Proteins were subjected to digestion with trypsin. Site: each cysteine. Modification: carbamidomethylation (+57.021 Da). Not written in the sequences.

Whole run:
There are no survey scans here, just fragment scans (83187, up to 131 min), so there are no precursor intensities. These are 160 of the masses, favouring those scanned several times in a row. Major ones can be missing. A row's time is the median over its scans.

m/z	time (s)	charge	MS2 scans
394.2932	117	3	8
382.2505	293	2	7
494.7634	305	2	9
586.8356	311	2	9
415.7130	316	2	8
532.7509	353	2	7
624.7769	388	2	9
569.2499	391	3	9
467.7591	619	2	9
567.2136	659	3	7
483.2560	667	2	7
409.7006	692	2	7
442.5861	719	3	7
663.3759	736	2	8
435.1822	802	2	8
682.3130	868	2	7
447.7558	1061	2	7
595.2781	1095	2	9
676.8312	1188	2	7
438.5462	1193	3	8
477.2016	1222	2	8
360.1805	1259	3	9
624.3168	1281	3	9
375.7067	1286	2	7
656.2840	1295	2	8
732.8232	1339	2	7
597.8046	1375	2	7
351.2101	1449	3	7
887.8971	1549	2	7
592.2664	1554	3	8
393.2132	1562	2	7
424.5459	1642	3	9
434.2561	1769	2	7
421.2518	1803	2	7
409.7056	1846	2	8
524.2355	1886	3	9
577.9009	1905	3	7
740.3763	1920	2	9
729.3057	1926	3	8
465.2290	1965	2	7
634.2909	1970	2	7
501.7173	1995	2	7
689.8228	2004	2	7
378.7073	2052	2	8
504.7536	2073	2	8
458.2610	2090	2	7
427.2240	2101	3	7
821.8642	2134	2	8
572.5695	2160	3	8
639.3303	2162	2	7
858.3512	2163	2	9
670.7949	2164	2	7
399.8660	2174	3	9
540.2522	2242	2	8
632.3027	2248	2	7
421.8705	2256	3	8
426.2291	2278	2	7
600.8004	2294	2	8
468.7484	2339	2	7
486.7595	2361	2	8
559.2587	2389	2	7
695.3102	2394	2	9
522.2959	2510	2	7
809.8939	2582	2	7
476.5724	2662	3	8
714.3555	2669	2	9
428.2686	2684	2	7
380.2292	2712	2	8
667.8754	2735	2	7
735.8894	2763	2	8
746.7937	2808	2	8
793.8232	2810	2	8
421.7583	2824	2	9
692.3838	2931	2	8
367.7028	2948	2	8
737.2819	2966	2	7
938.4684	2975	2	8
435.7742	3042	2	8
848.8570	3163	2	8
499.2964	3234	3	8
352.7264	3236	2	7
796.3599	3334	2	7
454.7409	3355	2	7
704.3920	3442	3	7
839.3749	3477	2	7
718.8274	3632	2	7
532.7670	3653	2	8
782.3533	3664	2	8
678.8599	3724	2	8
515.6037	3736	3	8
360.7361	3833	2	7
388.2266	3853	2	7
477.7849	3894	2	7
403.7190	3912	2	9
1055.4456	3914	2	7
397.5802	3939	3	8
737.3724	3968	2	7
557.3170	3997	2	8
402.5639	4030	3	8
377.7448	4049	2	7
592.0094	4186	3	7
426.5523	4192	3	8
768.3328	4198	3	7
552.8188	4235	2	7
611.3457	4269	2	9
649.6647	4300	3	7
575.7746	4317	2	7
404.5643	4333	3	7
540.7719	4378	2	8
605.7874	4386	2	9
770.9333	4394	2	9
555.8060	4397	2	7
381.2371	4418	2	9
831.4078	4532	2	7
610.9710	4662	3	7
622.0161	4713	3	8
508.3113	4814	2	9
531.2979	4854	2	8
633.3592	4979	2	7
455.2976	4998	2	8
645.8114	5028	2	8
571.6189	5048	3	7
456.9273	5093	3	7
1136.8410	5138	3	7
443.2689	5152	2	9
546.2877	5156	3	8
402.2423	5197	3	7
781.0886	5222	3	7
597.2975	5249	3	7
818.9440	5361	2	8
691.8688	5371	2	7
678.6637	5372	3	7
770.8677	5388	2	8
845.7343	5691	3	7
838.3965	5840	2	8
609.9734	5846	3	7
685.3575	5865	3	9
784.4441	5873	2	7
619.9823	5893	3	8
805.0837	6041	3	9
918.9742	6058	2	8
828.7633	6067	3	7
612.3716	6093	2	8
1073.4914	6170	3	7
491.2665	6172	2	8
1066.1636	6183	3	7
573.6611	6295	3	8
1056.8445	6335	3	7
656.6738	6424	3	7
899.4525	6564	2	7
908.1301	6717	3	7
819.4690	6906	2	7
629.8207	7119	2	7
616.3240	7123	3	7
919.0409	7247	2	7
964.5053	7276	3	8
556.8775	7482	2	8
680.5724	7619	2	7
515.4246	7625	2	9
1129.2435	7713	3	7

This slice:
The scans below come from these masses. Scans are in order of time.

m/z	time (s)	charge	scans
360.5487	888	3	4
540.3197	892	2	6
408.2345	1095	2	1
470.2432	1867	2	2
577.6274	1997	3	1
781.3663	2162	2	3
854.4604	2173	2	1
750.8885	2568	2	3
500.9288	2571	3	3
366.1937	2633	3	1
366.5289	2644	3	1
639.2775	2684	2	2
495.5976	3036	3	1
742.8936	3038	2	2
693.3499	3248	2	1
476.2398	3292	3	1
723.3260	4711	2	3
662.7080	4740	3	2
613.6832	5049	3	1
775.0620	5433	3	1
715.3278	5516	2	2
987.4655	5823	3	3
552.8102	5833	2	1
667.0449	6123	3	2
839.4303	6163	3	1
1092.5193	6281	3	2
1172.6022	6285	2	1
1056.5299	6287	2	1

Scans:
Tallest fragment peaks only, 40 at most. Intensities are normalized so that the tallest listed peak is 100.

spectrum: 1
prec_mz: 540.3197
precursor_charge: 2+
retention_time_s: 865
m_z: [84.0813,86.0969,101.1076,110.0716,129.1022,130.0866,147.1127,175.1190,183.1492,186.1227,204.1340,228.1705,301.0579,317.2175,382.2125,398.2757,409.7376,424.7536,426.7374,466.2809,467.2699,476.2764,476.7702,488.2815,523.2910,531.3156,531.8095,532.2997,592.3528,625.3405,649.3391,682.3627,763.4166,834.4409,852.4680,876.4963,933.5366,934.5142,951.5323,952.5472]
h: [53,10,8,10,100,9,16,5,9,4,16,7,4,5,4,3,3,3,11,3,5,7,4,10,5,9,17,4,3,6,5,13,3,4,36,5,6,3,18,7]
Labelled peaks:
mz,ion
147.1127,y1 +K
204.1340,y2 +G
317.2175,y3 +L
488.2815,y5 +GN
625.3405,y6 +H
682.3627,y7 +G
852.4680,y9 +GL
426.7374,y9²⁺
951.5323,y10 +V
476.2764,y10²⁺
228.1705,b2 +KV
398.2757,b4 +GL
592.3528,b6 +GH
763.4166,b8 +GN
382.2125,b8²⁺
876.4963,b9 +L
467.2699,b10²⁺ +G
129.1022,y1-H2O
130.0866,y1-NH3
186.1227,y2-H2O
934.5142,y10-NH3
101.1076,a1
531.3156,p-H2O²⁺
531.8095,p-NH3²⁺
84.0813,immonium K-NH3
86.0969,immonium L/I
110.0716,immonium H
Candidate sequences:
  KVGLGHGNLGK - 99%

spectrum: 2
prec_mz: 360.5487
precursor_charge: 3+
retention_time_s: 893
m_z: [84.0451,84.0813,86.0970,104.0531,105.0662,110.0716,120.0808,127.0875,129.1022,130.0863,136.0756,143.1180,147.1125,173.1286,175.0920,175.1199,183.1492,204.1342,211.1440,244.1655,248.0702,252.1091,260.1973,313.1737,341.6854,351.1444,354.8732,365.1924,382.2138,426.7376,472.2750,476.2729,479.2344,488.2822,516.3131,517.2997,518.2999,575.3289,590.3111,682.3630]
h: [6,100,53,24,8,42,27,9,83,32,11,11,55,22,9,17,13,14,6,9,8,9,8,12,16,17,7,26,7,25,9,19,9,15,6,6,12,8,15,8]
The same neutral mass as scan 1, at another charge and at about the same time. Shared peaks include that scan's b8²⁺, y1, y2, y5, y7, y9²⁺ and y10²⁺.
Labelled peaks:
mz,ion
147.1125,y1 +K
204.1342,y2 +G
488.2822,y5 +GNL
313.1737,y6²⁺ +H
682.3630,y7 +G
341.6854,y7²⁺
426.7376,y9²⁺ +GL
476.2729,y10²⁺ +V
382.2138,b8²⁺
129.1022,y1-H2O
130.0863,y1-NH3
211.1440,b2-NH3
575.3289,b6-NH3
354.8732,p-NH3³⁺
252.1091,int GHG
365.1924,int GLGH
84.0813,immonium K-NH3
86.0970,immonium L/I
110.0716,immonium H
Candidate sequences:
  KVGLGHGNLGK - 99%

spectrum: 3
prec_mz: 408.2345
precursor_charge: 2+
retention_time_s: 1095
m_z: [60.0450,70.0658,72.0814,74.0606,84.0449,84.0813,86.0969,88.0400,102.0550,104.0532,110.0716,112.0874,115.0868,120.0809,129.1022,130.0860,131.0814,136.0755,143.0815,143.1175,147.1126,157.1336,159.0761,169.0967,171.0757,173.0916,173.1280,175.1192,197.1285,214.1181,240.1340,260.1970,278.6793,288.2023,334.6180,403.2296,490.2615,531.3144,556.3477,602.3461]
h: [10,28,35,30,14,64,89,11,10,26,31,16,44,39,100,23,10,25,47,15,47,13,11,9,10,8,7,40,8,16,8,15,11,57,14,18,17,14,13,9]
Labelled peaks:
mz,ion
147.1126,y1 +K
260.1970,y2 +I
531.3144,y5 +AAE
602.3461,y6 +A
143.0815,b2 +AA
214.1181,b3 +A
129.1022,y1-H2O
130.0860,y1-NH3
115.0868,a2
84.0449,immonium E-H2O
84.0813,immonium K-NH3
86.0969,immonium L/I
102.0550,immonium E
Candidate sequences:
  AAAAAAEIK - 80%

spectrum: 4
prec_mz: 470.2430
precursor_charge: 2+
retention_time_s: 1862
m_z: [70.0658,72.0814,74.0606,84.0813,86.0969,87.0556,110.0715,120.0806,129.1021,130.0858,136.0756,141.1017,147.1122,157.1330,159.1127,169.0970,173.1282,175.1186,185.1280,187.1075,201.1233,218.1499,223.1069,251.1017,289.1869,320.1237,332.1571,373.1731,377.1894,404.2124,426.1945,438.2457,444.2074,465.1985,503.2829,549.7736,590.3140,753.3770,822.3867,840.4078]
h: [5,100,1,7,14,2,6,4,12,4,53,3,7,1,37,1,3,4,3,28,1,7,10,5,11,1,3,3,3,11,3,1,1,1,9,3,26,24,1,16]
Labelled peaks:
mz,ion
147.1122,y1 +K
218.1499,y2 +A
289.1869,y3 +A
404.2124,y4 +D
503.2829,y5 +V
590.3140,y6 +S
753.3770,y7 +Y
377.1894,y7²⁺
840.4078,y8 +S
187.1075,b2 +VS
129.1021,y1-H2O
130.0858,y1-NH3
201.1233,y2-NH3
169.0970,b2-H2O
332.1571,b3-H2O
159.1127,a2
223.1069,int SY-CO
251.1017,int SY
373.1731,int SVDA
465.1985,int YSVD
72.0814,immonium V
84.0813,immonium K-NH3
136.0756,immonium Y
Candidate sequences:
  VSYSVDAAK - 99%

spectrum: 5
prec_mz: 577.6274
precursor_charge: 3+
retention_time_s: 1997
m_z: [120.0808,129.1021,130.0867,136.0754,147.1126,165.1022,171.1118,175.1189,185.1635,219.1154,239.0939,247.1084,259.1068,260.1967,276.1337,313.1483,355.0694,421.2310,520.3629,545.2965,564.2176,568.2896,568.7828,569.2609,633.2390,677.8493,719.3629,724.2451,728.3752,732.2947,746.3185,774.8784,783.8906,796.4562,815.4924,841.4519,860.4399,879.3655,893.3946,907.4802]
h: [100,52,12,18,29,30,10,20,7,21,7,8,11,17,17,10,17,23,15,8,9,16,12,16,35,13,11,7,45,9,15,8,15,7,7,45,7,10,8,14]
Labelled peaks:
mz,ion
147.1126,y1 +K
260.1967,y2 +L
815.4924,y7
677.8493,y12²⁺
728.3752,y13²⁺ +T
276.1337,b2 +FQ
129.1021,y1-H2O
130.0867,y1-NH3
719.3629,y13-H2O²⁺
259.1068,b2-NH3
120.0808,immonium F
Candidate sequences:
  FQTGTDEHGQKIELK - 90%

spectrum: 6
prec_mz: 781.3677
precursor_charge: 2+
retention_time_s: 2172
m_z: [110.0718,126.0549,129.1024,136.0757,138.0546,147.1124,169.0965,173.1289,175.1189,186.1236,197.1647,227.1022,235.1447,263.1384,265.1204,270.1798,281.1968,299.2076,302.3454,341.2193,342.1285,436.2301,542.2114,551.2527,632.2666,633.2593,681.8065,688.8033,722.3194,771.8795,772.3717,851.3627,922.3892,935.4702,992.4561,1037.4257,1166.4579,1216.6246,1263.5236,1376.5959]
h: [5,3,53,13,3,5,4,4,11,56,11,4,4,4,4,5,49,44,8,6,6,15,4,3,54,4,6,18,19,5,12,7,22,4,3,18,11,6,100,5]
Labelled peaks: none
Candidate sequences: not identified

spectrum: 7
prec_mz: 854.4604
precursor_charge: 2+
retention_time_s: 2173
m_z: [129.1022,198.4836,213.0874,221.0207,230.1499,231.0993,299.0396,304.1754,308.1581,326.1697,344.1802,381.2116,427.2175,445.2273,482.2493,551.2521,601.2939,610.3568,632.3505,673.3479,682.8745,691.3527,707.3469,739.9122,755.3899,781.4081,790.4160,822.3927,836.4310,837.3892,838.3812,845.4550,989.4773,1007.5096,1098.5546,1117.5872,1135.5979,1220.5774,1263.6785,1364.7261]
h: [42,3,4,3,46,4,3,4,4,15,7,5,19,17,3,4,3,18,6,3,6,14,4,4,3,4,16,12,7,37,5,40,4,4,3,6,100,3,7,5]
Labelled peaks:
mz,ion
381.2116,y3 +YAK
610.3568,y5 +SK(me)
1135.5979,y10
1263.6785,y11 +K
632.3505,y11²⁺
1364.7261,y12 +T
682.8745,y12²⁺
231.0993,b2 +ET
344.1802,b3 +I
445.2273,b4 +T
1098.5546,b10
781.4081,b14²⁺
129.1022,y1-H2O
1117.5872,y10-H2O
213.0874,b2-H2O
326.1697,b3-H2O
427.2175,b4-H2O
845.4550,p-H2O²⁺
230.1499,int TK
Candidate sequences:
  ETITKPVDVDSK(me)YAK - 85%

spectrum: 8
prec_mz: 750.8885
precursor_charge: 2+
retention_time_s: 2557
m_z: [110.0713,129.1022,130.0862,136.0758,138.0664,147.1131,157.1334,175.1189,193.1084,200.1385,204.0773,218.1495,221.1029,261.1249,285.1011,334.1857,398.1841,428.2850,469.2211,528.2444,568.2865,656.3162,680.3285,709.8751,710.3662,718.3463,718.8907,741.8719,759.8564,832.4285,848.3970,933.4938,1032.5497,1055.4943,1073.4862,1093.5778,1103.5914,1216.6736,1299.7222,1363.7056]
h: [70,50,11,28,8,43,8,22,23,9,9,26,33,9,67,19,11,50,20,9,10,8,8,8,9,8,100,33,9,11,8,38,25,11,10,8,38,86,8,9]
Labelled peaks:
mz,ion
147.1131,y1 +K
218.1495,y2 +A
428.2850,y4 +PL
832.4285,y8
933.4938,y9 +T
1032.5497,y10 +V
1103.5914,y11 +A
1216.6736,y12 +L
1363.7056,y13 +M(ox)
285.1011,b2 +HM(ox)
398.1841,b3 +L
469.2211,b4 +A
568.2865,b5 +V
1073.4862,b10
129.1022,y1-H2O
130.0862,y1-NH3
200.1385,y2-H2O
221.1029,b2-CH4SO
334.1857,b3-CH4SO
528.2444,b10-H2O²⁺
718.8907,p-CH4SO²⁺
741.8719,p-H2O²⁺
261.1249,int M(ox)L
110.0713,immonium H
Candidate sequences:
  HM(ox)LAVTSETSPLAK - 50%
  HM(ox)IAVTSETSPLAK - 50%

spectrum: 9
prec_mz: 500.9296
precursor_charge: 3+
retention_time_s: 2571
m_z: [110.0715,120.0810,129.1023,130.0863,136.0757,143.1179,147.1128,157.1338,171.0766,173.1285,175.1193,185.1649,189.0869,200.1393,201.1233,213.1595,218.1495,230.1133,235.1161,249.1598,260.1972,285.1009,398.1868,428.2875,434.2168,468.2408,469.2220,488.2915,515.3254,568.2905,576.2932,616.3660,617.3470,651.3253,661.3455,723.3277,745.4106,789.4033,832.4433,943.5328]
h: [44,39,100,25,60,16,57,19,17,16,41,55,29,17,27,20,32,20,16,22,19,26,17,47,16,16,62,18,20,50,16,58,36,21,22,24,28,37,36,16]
Labelled peaks:
mz,ion
147.1128,y1 +K
218.1495,y2 +A
428.2875,y4 +PL
515.3254,y5 +S
616.3660,y6 +T
745.4106,y7 +E
832.4433,y8 +S
285.1009,b2 +HM(ox)
398.1868,b3 +L
469.2220,b4 +A
235.1161,b4²⁺
568.2905,b5 +V
129.1023,y1-H2O
130.0863,y1-NH3
200.1393,y2-H2O
201.1233,y2-NH3
249.1598,y5-H2O²⁺
651.3253,b6-H2O
171.0766,int TS-H2O
189.0869,int TS
110.0715,immonium H
Candidate sequences:
  HM(ox)LAVTSETSPLAK - 50%
  HM(ox)IAVTSETSPLAK - 50%

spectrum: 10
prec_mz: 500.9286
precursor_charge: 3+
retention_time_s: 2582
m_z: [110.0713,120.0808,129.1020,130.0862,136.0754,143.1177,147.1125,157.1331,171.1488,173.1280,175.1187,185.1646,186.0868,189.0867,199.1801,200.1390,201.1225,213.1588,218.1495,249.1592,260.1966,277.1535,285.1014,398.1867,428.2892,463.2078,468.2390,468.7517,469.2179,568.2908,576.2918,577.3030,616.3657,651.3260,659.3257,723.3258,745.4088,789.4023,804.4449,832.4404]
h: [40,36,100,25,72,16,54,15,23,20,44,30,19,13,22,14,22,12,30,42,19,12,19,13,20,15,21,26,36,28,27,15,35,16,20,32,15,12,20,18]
Labelled peaks:
mz,ion
147.1125,y1 +K
218.1495,y2 +A
428.2892,y4 +PL
616.3657,y6 +TS
745.4088,y7 +E
832.4404,y8 +S
285.1014,b2 +HM(ox)
398.1867,b3 +L
469.2179,b4 +A
568.2908,b5 +V
129.1020,y1-H2O
130.0862,y1-NH3
200.1390,y2-H2O
201.1225,y2-NH3
249.1592,y5-H2O²⁺
651.3260,b6-H2O
110.0713,immonium H
Candidate sequences:
  HM(ox)LAVTSETSPLAK - 50%
  HM(ox)IAVTSETSPLAK - 50%

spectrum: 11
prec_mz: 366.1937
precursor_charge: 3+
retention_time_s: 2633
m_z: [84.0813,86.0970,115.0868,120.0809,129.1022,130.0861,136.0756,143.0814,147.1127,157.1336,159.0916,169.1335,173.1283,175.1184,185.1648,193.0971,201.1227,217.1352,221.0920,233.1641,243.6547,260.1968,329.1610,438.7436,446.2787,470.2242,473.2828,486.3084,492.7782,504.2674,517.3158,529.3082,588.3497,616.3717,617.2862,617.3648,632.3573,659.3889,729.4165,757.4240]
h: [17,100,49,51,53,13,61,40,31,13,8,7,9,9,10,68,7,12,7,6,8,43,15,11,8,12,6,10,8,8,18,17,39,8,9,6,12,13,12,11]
Labelled peaks:
mz,ion
147.1127,y1 +K
260.1968,y2 +L
504.2674,y4 +ED
632.3573,y5 +K
729.4165,y6 +P
438.7436,y7²⁺ +F
221.0920,b2 +GY
129.1022,y1-H2O
130.0861,y1-NH3
193.0971,a2
470.2242,int PKED
84.0813,immonium K-NH3
86.0970,immonium L/I
120.0809,immonium F
136.0756,immonium Y
Candidate sequences:
  GYFPKEDLK - 99%

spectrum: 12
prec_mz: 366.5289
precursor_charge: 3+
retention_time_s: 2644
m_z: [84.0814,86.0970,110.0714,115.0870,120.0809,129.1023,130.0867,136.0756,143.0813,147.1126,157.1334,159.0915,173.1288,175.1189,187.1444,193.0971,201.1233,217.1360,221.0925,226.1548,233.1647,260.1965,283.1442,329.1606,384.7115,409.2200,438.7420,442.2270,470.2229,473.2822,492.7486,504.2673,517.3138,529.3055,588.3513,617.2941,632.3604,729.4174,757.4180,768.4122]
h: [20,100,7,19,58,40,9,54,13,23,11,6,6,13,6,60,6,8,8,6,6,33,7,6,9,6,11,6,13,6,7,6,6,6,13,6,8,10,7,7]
Labelled peaks:
mz,ion
147.1126,y1 +K
260.1965,y2 +L
504.2673,y4 +ED
632.3604,y5 +K
729.4174,y6 +P
438.7420,y7²⁺ +F
221.0925,b2 +GY
129.1023,y1-H2O
130.0867,y1-NH3
193.0971,a2
226.1548,int PK
470.2229,int PKED
84.0814,immonium K-NH3
86.0970,immonium L/I
120.0809,immonium F
136.0756,immonium Y
Candidate sequences:
  GYFPKEDLK with an M+1 precursor - 99%

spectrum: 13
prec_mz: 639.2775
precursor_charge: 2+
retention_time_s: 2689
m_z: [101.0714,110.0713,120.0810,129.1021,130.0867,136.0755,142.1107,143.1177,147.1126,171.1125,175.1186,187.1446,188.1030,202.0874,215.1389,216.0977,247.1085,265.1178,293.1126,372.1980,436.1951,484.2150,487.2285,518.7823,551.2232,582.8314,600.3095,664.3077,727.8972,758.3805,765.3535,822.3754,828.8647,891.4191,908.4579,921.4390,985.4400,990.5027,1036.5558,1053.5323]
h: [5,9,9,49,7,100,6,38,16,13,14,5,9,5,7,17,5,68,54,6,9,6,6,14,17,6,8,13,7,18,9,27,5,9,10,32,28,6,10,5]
Labelled peaks:
mz,ion
175.1186,y1 +R
436.1951,y3 +NM(ox)
551.2232,y4 +D
664.3077,y5 +L
765.3535,y6 +T
822.3754,y7 +G
985.4400,y8 +Y
293.1126,b2 +YE
372.1980,y3-CH4SO
487.2285,y4-CH4SO
600.3095,y5-CH4SO
758.3805,y7-CH4SO
921.4390,y8-CH4SO
484.2150,y8-H2O²⁺
265.1178,a2
187.1446,int TL-CO
215.1389,int TL
136.0755,immonium Y
Candidate sequences:
  YEYGTLDNM(ox)R - 99%

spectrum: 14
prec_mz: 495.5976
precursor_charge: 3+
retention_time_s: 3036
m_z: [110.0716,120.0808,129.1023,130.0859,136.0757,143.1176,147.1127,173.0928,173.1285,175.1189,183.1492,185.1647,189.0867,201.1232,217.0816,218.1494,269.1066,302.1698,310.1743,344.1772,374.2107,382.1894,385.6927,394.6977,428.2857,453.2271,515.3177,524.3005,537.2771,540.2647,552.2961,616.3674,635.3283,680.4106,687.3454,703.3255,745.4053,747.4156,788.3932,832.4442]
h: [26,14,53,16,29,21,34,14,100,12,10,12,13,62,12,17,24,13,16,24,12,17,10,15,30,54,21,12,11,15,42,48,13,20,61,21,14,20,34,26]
Labelled peaks:
mz,ion
147.1127,y1 +K
218.1494,y2 +A
428.2857,y4 +PL
515.3177,y5 +S
616.3674,y6 +T
745.4053,y7 +E
832.4442,y8 +S
269.1066,b2 +HM
382.1894,b3 +L
453.2271,b4 +A
552.2961,b5 +V
129.1023,y1-H2O
130.0859,y1-NH3
201.1232,y2-NH3
635.3283,b6-H2O
524.3005,a5
189.0867,int TS
217.0816,int SE
110.0716,immonium H
Candidate sequences:
  HMLAVTSETSPLAK - 50%
  HMIAVTSETSPLAK - 50%

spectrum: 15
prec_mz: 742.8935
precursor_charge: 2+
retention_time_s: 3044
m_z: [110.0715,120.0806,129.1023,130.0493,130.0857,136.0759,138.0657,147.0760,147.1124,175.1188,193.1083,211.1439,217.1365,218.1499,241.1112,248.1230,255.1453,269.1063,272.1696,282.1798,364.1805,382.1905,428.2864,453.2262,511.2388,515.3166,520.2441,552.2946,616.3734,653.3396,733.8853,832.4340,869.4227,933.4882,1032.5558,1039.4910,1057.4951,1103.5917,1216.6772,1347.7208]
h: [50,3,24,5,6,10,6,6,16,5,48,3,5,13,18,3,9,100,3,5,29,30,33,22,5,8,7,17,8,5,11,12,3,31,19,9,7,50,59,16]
Labelled peaks:
mz,ion
147.1124,y1 +K
218.1499,y2 +A
428.2864,y4 +PL
515.3166,y5 +S
832.4340,y8 +SET
933.4882,y9 +T
1032.5558,y10 +V
1103.5917,y11 +A
1216.6772,y12 +L
1347.7208,y13 +M
269.1063,b2 +HM
382.1905,b3 +L
453.2262,b4 +A
552.2946,b5 +V
653.3396,b6 +T
869.4227,b8 +SE
1057.4951,b10 +TS
129.1023,y1-H2O
130.0857,y1-NH3
364.1805,b3-H2O
1039.4910,b10-H2O
520.2441,b10-H2O²⁺
241.1112,a2
733.8853,p-H2O²⁺
211.1439,int PL
282.1798,int PLA
110.0715,immonium H
Candidate sequences:
  HMLAVTSETSPLAK - 50%
  HMIAVTSETSPLAK - 50%

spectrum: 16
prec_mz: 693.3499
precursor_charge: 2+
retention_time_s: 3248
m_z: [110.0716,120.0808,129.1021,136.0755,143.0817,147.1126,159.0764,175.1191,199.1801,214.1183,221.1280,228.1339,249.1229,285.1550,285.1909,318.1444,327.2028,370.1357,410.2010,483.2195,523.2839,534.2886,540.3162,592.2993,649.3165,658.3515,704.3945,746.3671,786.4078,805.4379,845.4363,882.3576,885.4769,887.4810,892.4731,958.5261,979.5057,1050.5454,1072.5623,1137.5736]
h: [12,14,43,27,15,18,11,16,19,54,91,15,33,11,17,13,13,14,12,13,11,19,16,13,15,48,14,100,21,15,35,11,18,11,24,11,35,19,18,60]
Labelled peaks:
mz,ion
175.1191,y1 +R
704.3945,y6
805.4379,y7 +T
892.4731,y8 +S
979.5057,y9 +S
1050.5454,y10 +A
1137.5736,y11 +S
249.1229,b2 +TF
318.1444,b3-H2O
221.1280,a2
120.0808,immonium F
Candidate sequences:
  TFSASSTSEVITR - 99%

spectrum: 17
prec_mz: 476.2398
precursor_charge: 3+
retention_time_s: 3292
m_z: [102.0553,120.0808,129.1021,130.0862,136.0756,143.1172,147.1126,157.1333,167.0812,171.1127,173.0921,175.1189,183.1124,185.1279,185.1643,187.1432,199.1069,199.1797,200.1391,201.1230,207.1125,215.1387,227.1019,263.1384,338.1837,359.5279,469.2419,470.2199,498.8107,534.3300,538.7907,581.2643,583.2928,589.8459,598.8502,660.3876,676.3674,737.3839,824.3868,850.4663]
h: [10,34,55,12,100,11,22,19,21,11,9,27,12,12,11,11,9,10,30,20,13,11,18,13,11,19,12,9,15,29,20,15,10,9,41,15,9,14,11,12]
Labelled peaks:
mz,ion
175.1189,y1 +R
338.1837,y2 +Y
581.2643,y4 +NE
824.3868,y6 +DK
469.2419,y7²⁺ +L
583.2928,y9²⁺ +DL
102.0553,immonium E
136.0756,immonium Y
Candidate sequences:
  QMDLLDKNEYR with an M+2 precursor - 75%

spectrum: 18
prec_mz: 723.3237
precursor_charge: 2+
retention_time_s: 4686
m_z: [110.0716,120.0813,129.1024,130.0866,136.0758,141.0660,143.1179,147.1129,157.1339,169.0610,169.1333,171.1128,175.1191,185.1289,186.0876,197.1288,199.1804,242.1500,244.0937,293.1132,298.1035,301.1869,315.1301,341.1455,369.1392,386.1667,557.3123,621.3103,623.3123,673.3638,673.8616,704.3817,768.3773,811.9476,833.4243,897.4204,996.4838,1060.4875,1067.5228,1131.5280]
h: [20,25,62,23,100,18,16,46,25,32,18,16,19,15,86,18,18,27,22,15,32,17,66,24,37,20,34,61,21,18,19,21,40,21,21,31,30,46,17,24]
Labelled peaks:
mz,ion
147.1129,y1 +K
621.3103,y5
768.3773,y6 +F
897.4204,y7 +E
1060.4875,y8 +Y
1131.5280,y9 +A
186.0876,b2 +AN
315.1301,b3 +E
386.1667,b4 +A
129.1024,y1-H2O
130.0866,y1-NH3
557.3123,y5-CH4SO
704.3817,y6-CH4SO
833.4243,y7-CH4SO
996.4838,y8-CH4SO
1067.5228,y9-CH4SO
169.0610,b2-NH3
298.1035,b3-NH3
369.1392,b4-NH3
244.0937,int NE
293.1132,int YE
120.0813,immonium F
136.0758,immonium Y
Candidate sequences:
  ANEAYEFPM(ox)MVK - 60%
  ANEAYEFPMM(ox)VK - 40%

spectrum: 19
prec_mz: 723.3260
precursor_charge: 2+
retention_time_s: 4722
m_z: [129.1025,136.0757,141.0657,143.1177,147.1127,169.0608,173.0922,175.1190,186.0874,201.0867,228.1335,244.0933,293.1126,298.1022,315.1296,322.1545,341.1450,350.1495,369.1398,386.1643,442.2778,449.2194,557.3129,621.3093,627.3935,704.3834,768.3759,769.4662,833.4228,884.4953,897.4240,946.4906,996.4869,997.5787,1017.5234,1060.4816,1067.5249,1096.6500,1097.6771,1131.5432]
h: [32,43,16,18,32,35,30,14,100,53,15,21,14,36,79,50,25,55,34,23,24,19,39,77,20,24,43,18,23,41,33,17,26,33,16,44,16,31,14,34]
Labelled peaks:
mz,ion
147.1127,y1 +K
621.3093,y5
768.3759,y6 +F
897.4240,y7 +E
449.2194,y7²⁺
1060.4816,y8 +Y
186.0874,b2 +AN
315.1296,b3 +E
386.1643,b4 +A
129.1025,y1-H2O
557.3129,y5-CH4SO
704.3834,y6-CH4SO
833.4228,y7-CH4SO
996.4869,y8-CH4SO
1067.5249,y9-CH4SO
169.0608,b2-NH3
298.1022,b3-NH3
369.1398,b4-NH3
173.0922,int EA-CO
201.0867,int EA
244.0933,int NE
293.1126,int YE
136.0757,immonium Y
Candidate sequences:
  ANEAYEFPMM(ox)VK - 60%
  ANEAYEFPM(ox)MVK - 40%

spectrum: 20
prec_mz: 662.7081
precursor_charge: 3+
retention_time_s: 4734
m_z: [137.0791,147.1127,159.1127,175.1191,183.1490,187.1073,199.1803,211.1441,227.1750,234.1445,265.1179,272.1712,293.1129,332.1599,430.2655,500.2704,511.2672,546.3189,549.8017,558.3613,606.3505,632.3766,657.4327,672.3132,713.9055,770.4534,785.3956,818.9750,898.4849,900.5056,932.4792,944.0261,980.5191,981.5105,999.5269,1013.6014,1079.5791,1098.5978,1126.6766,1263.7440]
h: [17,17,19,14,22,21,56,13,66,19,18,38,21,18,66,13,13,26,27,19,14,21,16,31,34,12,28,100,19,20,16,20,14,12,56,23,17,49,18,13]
Labelled peaks: none
Candidate sequences: unidentified

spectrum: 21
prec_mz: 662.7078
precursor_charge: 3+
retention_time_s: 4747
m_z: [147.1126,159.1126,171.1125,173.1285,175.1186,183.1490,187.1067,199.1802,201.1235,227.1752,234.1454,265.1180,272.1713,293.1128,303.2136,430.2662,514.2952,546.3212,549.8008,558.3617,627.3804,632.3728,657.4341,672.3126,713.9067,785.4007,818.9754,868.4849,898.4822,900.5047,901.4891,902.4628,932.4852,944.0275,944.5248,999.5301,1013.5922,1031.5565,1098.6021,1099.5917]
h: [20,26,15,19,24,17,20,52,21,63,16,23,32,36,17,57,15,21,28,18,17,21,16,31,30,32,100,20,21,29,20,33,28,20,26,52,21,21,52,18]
Labelled peaks: none
Candidate sequences: no peptide assigned

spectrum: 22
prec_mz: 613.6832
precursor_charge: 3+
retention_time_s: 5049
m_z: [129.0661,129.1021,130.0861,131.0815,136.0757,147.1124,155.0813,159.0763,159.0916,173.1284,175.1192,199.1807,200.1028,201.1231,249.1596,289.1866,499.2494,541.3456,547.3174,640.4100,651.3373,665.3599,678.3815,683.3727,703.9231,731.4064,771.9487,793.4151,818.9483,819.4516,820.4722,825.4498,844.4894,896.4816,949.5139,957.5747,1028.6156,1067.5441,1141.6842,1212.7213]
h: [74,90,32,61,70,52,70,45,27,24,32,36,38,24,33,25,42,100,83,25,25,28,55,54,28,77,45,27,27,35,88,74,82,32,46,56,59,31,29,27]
Labelled peaks:
mz,ion
147.1124,y1 +K
731.4064,y6
844.4894,y7 +L
957.5747,y8 +L
1028.6156,y9 +A
1141.6842,y10 +L
1212.7213,y11 +A
771.9487,y15²⁺
820.4722,y16²⁺ +P
547.3174,y16³⁺
129.0661,b2 +AG
200.1028,b3 +A
129.1021,y1-H2O
130.0861,y1-NH3
793.4151,b10-H2O
499.2494,int PGTTAA
Candidate sequences:
  AGAPGTTAALALLNDQVKK - 99%

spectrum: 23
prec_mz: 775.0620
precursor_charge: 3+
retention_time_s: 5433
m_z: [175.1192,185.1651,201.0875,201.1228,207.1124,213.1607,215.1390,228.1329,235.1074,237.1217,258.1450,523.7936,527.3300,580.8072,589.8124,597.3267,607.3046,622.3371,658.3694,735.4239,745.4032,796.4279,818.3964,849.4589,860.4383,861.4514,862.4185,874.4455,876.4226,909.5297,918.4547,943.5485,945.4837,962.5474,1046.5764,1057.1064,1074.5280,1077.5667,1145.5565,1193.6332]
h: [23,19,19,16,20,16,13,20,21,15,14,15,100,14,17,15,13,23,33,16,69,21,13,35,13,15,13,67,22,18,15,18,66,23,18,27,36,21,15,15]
Labelled peaks:
mz,ion
175.1192,y1 +R
527.3300,y5
658.3694,y6 +M
745.4032,y7 +S
874.4455,y8 +E
945.4837,y9 +A
1074.5280,y10 +E
1145.5565,y11 +A
622.3371,b6
849.4589,b8 +LN
962.5474,b9 +I
1077.5667,b10 +D
589.8124,b11²⁺ +T
580.8072,b11-H2O²⁺
201.0875,int AE
228.1329,int NI
Candidate sequences:
  VSHANILNIDTAEAESMPGVVR - 99%

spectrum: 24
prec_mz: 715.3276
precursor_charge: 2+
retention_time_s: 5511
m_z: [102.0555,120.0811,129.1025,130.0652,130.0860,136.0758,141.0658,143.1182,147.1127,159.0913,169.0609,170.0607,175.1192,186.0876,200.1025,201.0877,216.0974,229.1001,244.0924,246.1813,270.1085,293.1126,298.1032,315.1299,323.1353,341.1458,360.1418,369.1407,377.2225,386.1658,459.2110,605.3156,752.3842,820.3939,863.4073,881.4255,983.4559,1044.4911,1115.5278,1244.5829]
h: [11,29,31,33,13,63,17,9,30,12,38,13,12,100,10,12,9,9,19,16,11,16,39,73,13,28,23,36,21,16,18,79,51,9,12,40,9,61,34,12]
Labelled peaks:
mz,ion
147.1127,y1 +K
246.1813,y2 +V
377.2225,y3 +M
605.3156,y5 +PM
752.3842,y6 +F
881.4255,y7 +E
1044.4911,y8 +Y
1115.5278,y9 +A
186.0876,b2 +AN
315.1299,b3 +E
386.1658,b4 +A
129.1025,y1-H2O
130.0860,y1-NH3
169.0609,b2-NH3
298.1032,b3-NH3
369.1407,b4-NH3
201.0877,int EA
216.0974,int NE-CO
229.1001,int PM
244.0924,int NE
293.1126,int YE
360.1418,int PMM
459.2110,int PMMV
102.0555,immonium E
120.0811,immonium F
136.0758,immonium Y
Candidate sequences:
  ANEAYEFPMMVK - 99%

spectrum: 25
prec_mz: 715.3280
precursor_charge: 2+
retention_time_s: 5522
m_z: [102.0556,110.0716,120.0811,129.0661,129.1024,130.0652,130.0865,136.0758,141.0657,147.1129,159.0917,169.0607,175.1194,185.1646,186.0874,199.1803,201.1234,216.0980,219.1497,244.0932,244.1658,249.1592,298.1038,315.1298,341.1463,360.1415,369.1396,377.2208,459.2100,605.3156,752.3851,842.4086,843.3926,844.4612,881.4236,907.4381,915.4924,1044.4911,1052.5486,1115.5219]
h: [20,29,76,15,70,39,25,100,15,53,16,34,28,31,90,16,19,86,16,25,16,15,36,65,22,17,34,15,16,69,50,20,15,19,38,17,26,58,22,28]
Same precursor as scan 24 and at about the same time. Shared peaks include scan 24's b3, y1, y3, y5, y6, y7, y8 and y9.
Labelled peaks:
mz,ion
147.1129,y1 +K
377.2208,y3 +MV
605.3156,y5 +PM
752.3851,y6 +F
881.4236,y7 +E
1044.4911,y8 +Y
1115.5219,y9 +A
186.0874,b2 +AN
315.1298,b3 +E
129.1024,y1-H2O
130.0865,y1-NH3
169.0607,b2-NH3
298.1038,b3-NH3
369.1396,b4-NH3
216.0980,int NE-CO
244.0932,int NE
360.1415,int PMM
459.2100,int PMMV
102.0556,immonium E
120.0811,immonium F
136.0758,immonium Y
Candidate sequences:
  ANEAYEFPMMVK - 99%

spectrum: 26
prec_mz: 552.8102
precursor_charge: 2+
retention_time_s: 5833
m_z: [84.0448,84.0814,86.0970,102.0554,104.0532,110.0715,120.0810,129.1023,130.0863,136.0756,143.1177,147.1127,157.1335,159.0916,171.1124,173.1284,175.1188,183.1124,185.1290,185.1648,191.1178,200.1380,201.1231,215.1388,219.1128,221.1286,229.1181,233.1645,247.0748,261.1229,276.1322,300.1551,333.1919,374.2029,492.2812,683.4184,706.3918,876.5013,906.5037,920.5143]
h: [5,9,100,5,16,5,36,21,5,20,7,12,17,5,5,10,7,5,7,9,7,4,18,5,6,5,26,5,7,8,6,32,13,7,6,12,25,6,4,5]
Labelled peaks:
mz,ion
147.1127,y1 +K
333.1919,y2 +W
706.3918,y5 +PYI
876.5013,y7 +AV
229.1181,b2 +LD
300.1551,b3 +A
129.1023,y1-H2O
130.0863,y1-NH3
201.1231,a2
143.1177,int AV-CO
171.1124,int AV
261.1229,int PY
84.0814,immonium K-NH3
86.0970,immonium L/I
136.0756,immonium Y
159.0916,immonium W
Candidate sequences:
  LDAVPYIWK - 95%

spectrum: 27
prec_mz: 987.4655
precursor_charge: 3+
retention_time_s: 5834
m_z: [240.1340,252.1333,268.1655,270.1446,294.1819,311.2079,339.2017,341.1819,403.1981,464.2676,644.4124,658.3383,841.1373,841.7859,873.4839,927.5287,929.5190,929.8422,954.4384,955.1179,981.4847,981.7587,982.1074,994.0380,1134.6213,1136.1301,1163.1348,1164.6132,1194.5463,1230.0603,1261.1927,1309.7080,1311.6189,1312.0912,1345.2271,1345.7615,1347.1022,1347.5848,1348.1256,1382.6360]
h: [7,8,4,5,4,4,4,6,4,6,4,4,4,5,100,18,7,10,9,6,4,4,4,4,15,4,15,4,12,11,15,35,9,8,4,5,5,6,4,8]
Labelled peaks: none
Candidate sequences: no confident match

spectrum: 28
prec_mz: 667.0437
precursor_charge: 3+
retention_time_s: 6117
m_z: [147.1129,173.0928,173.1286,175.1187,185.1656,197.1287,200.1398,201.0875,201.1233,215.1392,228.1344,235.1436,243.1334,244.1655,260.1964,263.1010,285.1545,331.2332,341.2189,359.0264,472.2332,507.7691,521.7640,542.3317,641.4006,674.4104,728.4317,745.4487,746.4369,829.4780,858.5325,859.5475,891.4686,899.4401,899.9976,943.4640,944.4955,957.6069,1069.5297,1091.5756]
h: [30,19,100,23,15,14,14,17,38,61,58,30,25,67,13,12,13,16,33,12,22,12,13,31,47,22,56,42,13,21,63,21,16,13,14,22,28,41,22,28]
Labelled peaks:
mz,ion
147.1129,y1 +K
260.1964,y2 +L
331.2332,y3 +A
674.4104,y6 +TIE
745.4487,y7 +A
858.5325,y8 +L
957.6069,y9 +V
899.9976,y17²⁺
201.1233,b2 +SL
943.4640,b9
472.2332,b9²⁺
521.7640,b10²⁺ +V
728.4317,y7-NH3
173.1286,a2
173.0928,int AT
197.1287,int TI-H2O
201.0875,int EA
215.1392,int TI
243.1334,int IE
Candidate sequences:
  SLGSNNKQNVVLATIEALK - 99%

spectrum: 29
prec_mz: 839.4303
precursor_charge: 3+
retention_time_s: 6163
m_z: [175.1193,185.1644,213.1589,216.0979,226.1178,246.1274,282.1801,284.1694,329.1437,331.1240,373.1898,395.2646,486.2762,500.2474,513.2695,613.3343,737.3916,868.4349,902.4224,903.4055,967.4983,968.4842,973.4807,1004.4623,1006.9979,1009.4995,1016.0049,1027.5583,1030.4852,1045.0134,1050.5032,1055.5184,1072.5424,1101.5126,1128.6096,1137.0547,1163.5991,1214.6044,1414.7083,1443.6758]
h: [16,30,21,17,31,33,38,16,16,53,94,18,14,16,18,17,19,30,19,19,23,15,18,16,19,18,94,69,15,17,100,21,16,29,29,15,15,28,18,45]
Labelled peaks:
mz,ion
284.1694,y2 +HK
500.2474,y4 +TD
613.3343,y5 +I
1027.5583,y9
1128.6096,y10 +T
1016.0049,y20²⁺
1072.5424,y21²⁺ +I
213.1589,b2 +LV
373.1898,b3 +C
486.2762,b4 +I
1006.9979,y20-H2O²⁺
1055.5184,b11-H2O
185.1644,a2
Candidate sequences:
  LVCIPTSSGTGSEVTPFAVITDHK - 90%
Probably mixed in: TNDVAGDGTTTATVLAQAMVHEGMK [z=3] - b2 216.0979, b3 331.1240, y8 902.4224, y9 1030.4852, y10 1101.5126, y11 1214.6044

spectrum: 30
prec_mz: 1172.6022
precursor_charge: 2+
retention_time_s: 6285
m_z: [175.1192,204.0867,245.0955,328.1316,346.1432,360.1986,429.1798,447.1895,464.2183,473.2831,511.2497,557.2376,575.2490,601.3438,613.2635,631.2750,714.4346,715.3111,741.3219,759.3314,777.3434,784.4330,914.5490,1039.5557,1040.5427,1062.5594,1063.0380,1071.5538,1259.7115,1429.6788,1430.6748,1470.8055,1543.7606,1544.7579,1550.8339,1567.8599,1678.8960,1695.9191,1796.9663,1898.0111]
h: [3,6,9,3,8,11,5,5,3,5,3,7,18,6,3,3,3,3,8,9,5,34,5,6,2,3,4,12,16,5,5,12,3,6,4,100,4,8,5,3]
Labelled peaks:
mz,ion
175.1192,y1 +R
360.1986,y3 +GQ
473.2831,y4 +I
601.3438,y5 +Q
914.5490,y8 +SLL
1259.7115,y11 +PTF
1470.8055,y13 +PN
1567.8599,y14 +P
784.4330,y14²⁺
1695.9191,y15 +Q
1796.9663,y16 +T
1898.0111,y17 +T
1071.5538,y19²⁺ +PM(ox)
447.1895,b4
777.3434,b7 +TTQ
1430.6748,b13
1550.8339,y14-NH3
1678.8960,y15-NH3
1039.5557,y19-CH4SO²⁺
1062.5594,y19-H2O²⁺
1063.0380,y19-NH3²⁺
429.1798,b4-H2O
631.2750,b6-H2O
759.3314,b7-H2O
245.0955,int PM(ox)
328.1316,int TPM(ox)-H2O
346.1432,int TPM(ox)
575.2490,int PM(ox)TTQ
Candidate sequences:
  TTPM(ox)TTQPPNPTFSLLQIGQR - 99%

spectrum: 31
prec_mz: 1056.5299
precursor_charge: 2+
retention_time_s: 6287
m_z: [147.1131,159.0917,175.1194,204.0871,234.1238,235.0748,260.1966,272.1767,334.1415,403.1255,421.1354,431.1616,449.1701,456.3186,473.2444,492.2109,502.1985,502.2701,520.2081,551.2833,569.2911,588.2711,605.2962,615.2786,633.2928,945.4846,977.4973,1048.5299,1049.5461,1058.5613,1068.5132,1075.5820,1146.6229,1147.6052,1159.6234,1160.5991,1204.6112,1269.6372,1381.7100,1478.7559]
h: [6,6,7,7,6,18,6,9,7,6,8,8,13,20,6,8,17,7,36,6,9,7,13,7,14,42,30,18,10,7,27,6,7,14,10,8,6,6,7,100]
Labelled peaks:
mz,ion
147.1131,y1 +K
977.4973,y9
1048.5299,y10 +A
1147.6052,y11 +V
1381.7100,y13 +AY
1478.7559,y14 +P
235.0748,b2 +SM(ox)
334.1415,b3 +V
449.1701,b4 +D
520.2081,b5 +A
633.2928,b6 +I
431.1616,b4-H2O
502.1985,b5-H2O
569.2911,b6-CH4SO
615.2786,b6-H2O
492.2109,a5
605.2962,a6
502.2701,int PAYVA
Candidate sequences:
  SM(ox)VDAIPAYVAPESVAAFEK with an M+1 precursor - 99%

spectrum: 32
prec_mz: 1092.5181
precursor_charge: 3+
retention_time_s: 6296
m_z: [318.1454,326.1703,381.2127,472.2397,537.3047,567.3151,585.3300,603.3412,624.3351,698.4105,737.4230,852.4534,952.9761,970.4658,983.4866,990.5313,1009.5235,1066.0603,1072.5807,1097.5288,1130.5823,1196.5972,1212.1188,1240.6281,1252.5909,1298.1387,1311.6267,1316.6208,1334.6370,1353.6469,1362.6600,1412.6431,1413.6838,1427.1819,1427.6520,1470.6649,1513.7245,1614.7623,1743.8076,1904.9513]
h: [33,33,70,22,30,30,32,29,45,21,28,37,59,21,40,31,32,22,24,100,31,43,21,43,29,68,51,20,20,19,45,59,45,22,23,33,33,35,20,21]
Labelled peaks:
mz,ion
1072.5807,y9
1904.9513,y16
952.9761,y16²⁺
1009.5235,y17²⁺ +I
1066.0603,y18²⁺ +L
1130.5823,y19²⁺ +E
1212.1188,y20²⁺ +Y
1240.6281,y21²⁺ +G
1298.1387,y22²⁺ +N(deam)
1362.6600,y23²⁺ +E
1427.1819,y24²⁺ +E
1353.6469,y23-H2O²⁺
318.1454,b3-H2O
Candidate sequences:
  STFSEEN(deam)GYELIFDDAQQKQENQLTAIR - 90%

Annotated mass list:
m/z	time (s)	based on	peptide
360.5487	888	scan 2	KVGLGHGNLGK
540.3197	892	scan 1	KVGLGHGNLGK
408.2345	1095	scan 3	AAAAAAEIK (uncertain)
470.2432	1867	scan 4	VSYSVDAAK
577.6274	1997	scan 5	FQTGTDEHGQKIELK
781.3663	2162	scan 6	no label
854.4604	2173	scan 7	ETITKPVDVDSK(me)YAK
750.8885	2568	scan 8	HM(ox)LAVTSETSPLAK (I or L uncertain)
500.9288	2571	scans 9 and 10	HM(ox)LAVTSETSPLAK (I or L uncertain)
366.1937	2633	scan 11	GYFPKEDLK
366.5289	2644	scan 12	GYFPKEDLK with an M+1 precursor
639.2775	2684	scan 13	YEYGTLDNM(ox)R
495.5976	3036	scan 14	HMLAVTSETSPLAK (I or L uncertain)
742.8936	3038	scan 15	HMLAVTSETSPLAK (I or L uncertain)
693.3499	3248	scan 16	TFSASSTSEVITR
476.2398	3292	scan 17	QMDLLDKNEYR with an M+2 precursor (uncertain)
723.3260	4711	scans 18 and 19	ANEAYEFPM(ox)MVK (site uncertain)
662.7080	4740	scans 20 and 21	no label
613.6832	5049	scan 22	AGAPGTTAALALLNDQVKK
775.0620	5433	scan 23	VSHANILNIDTAEAESMPGVVR
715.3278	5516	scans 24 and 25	ANEAYEFPMMVK
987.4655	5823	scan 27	no label
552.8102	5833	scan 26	LDAVPYIWK
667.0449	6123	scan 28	SLGSNNKQNVVLATIEALK
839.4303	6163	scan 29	LVCIPTSSGTGSEVTPFAVITDHK
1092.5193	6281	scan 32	STFSEEN(deam)GYELIFDDAQQKQENQLTAIR
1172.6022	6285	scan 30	TTPM(ox)TTQPPNPTFSLLQIGQR
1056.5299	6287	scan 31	SM(ox)VDAIPAYVAPESVAAFEK with an M+1 precursor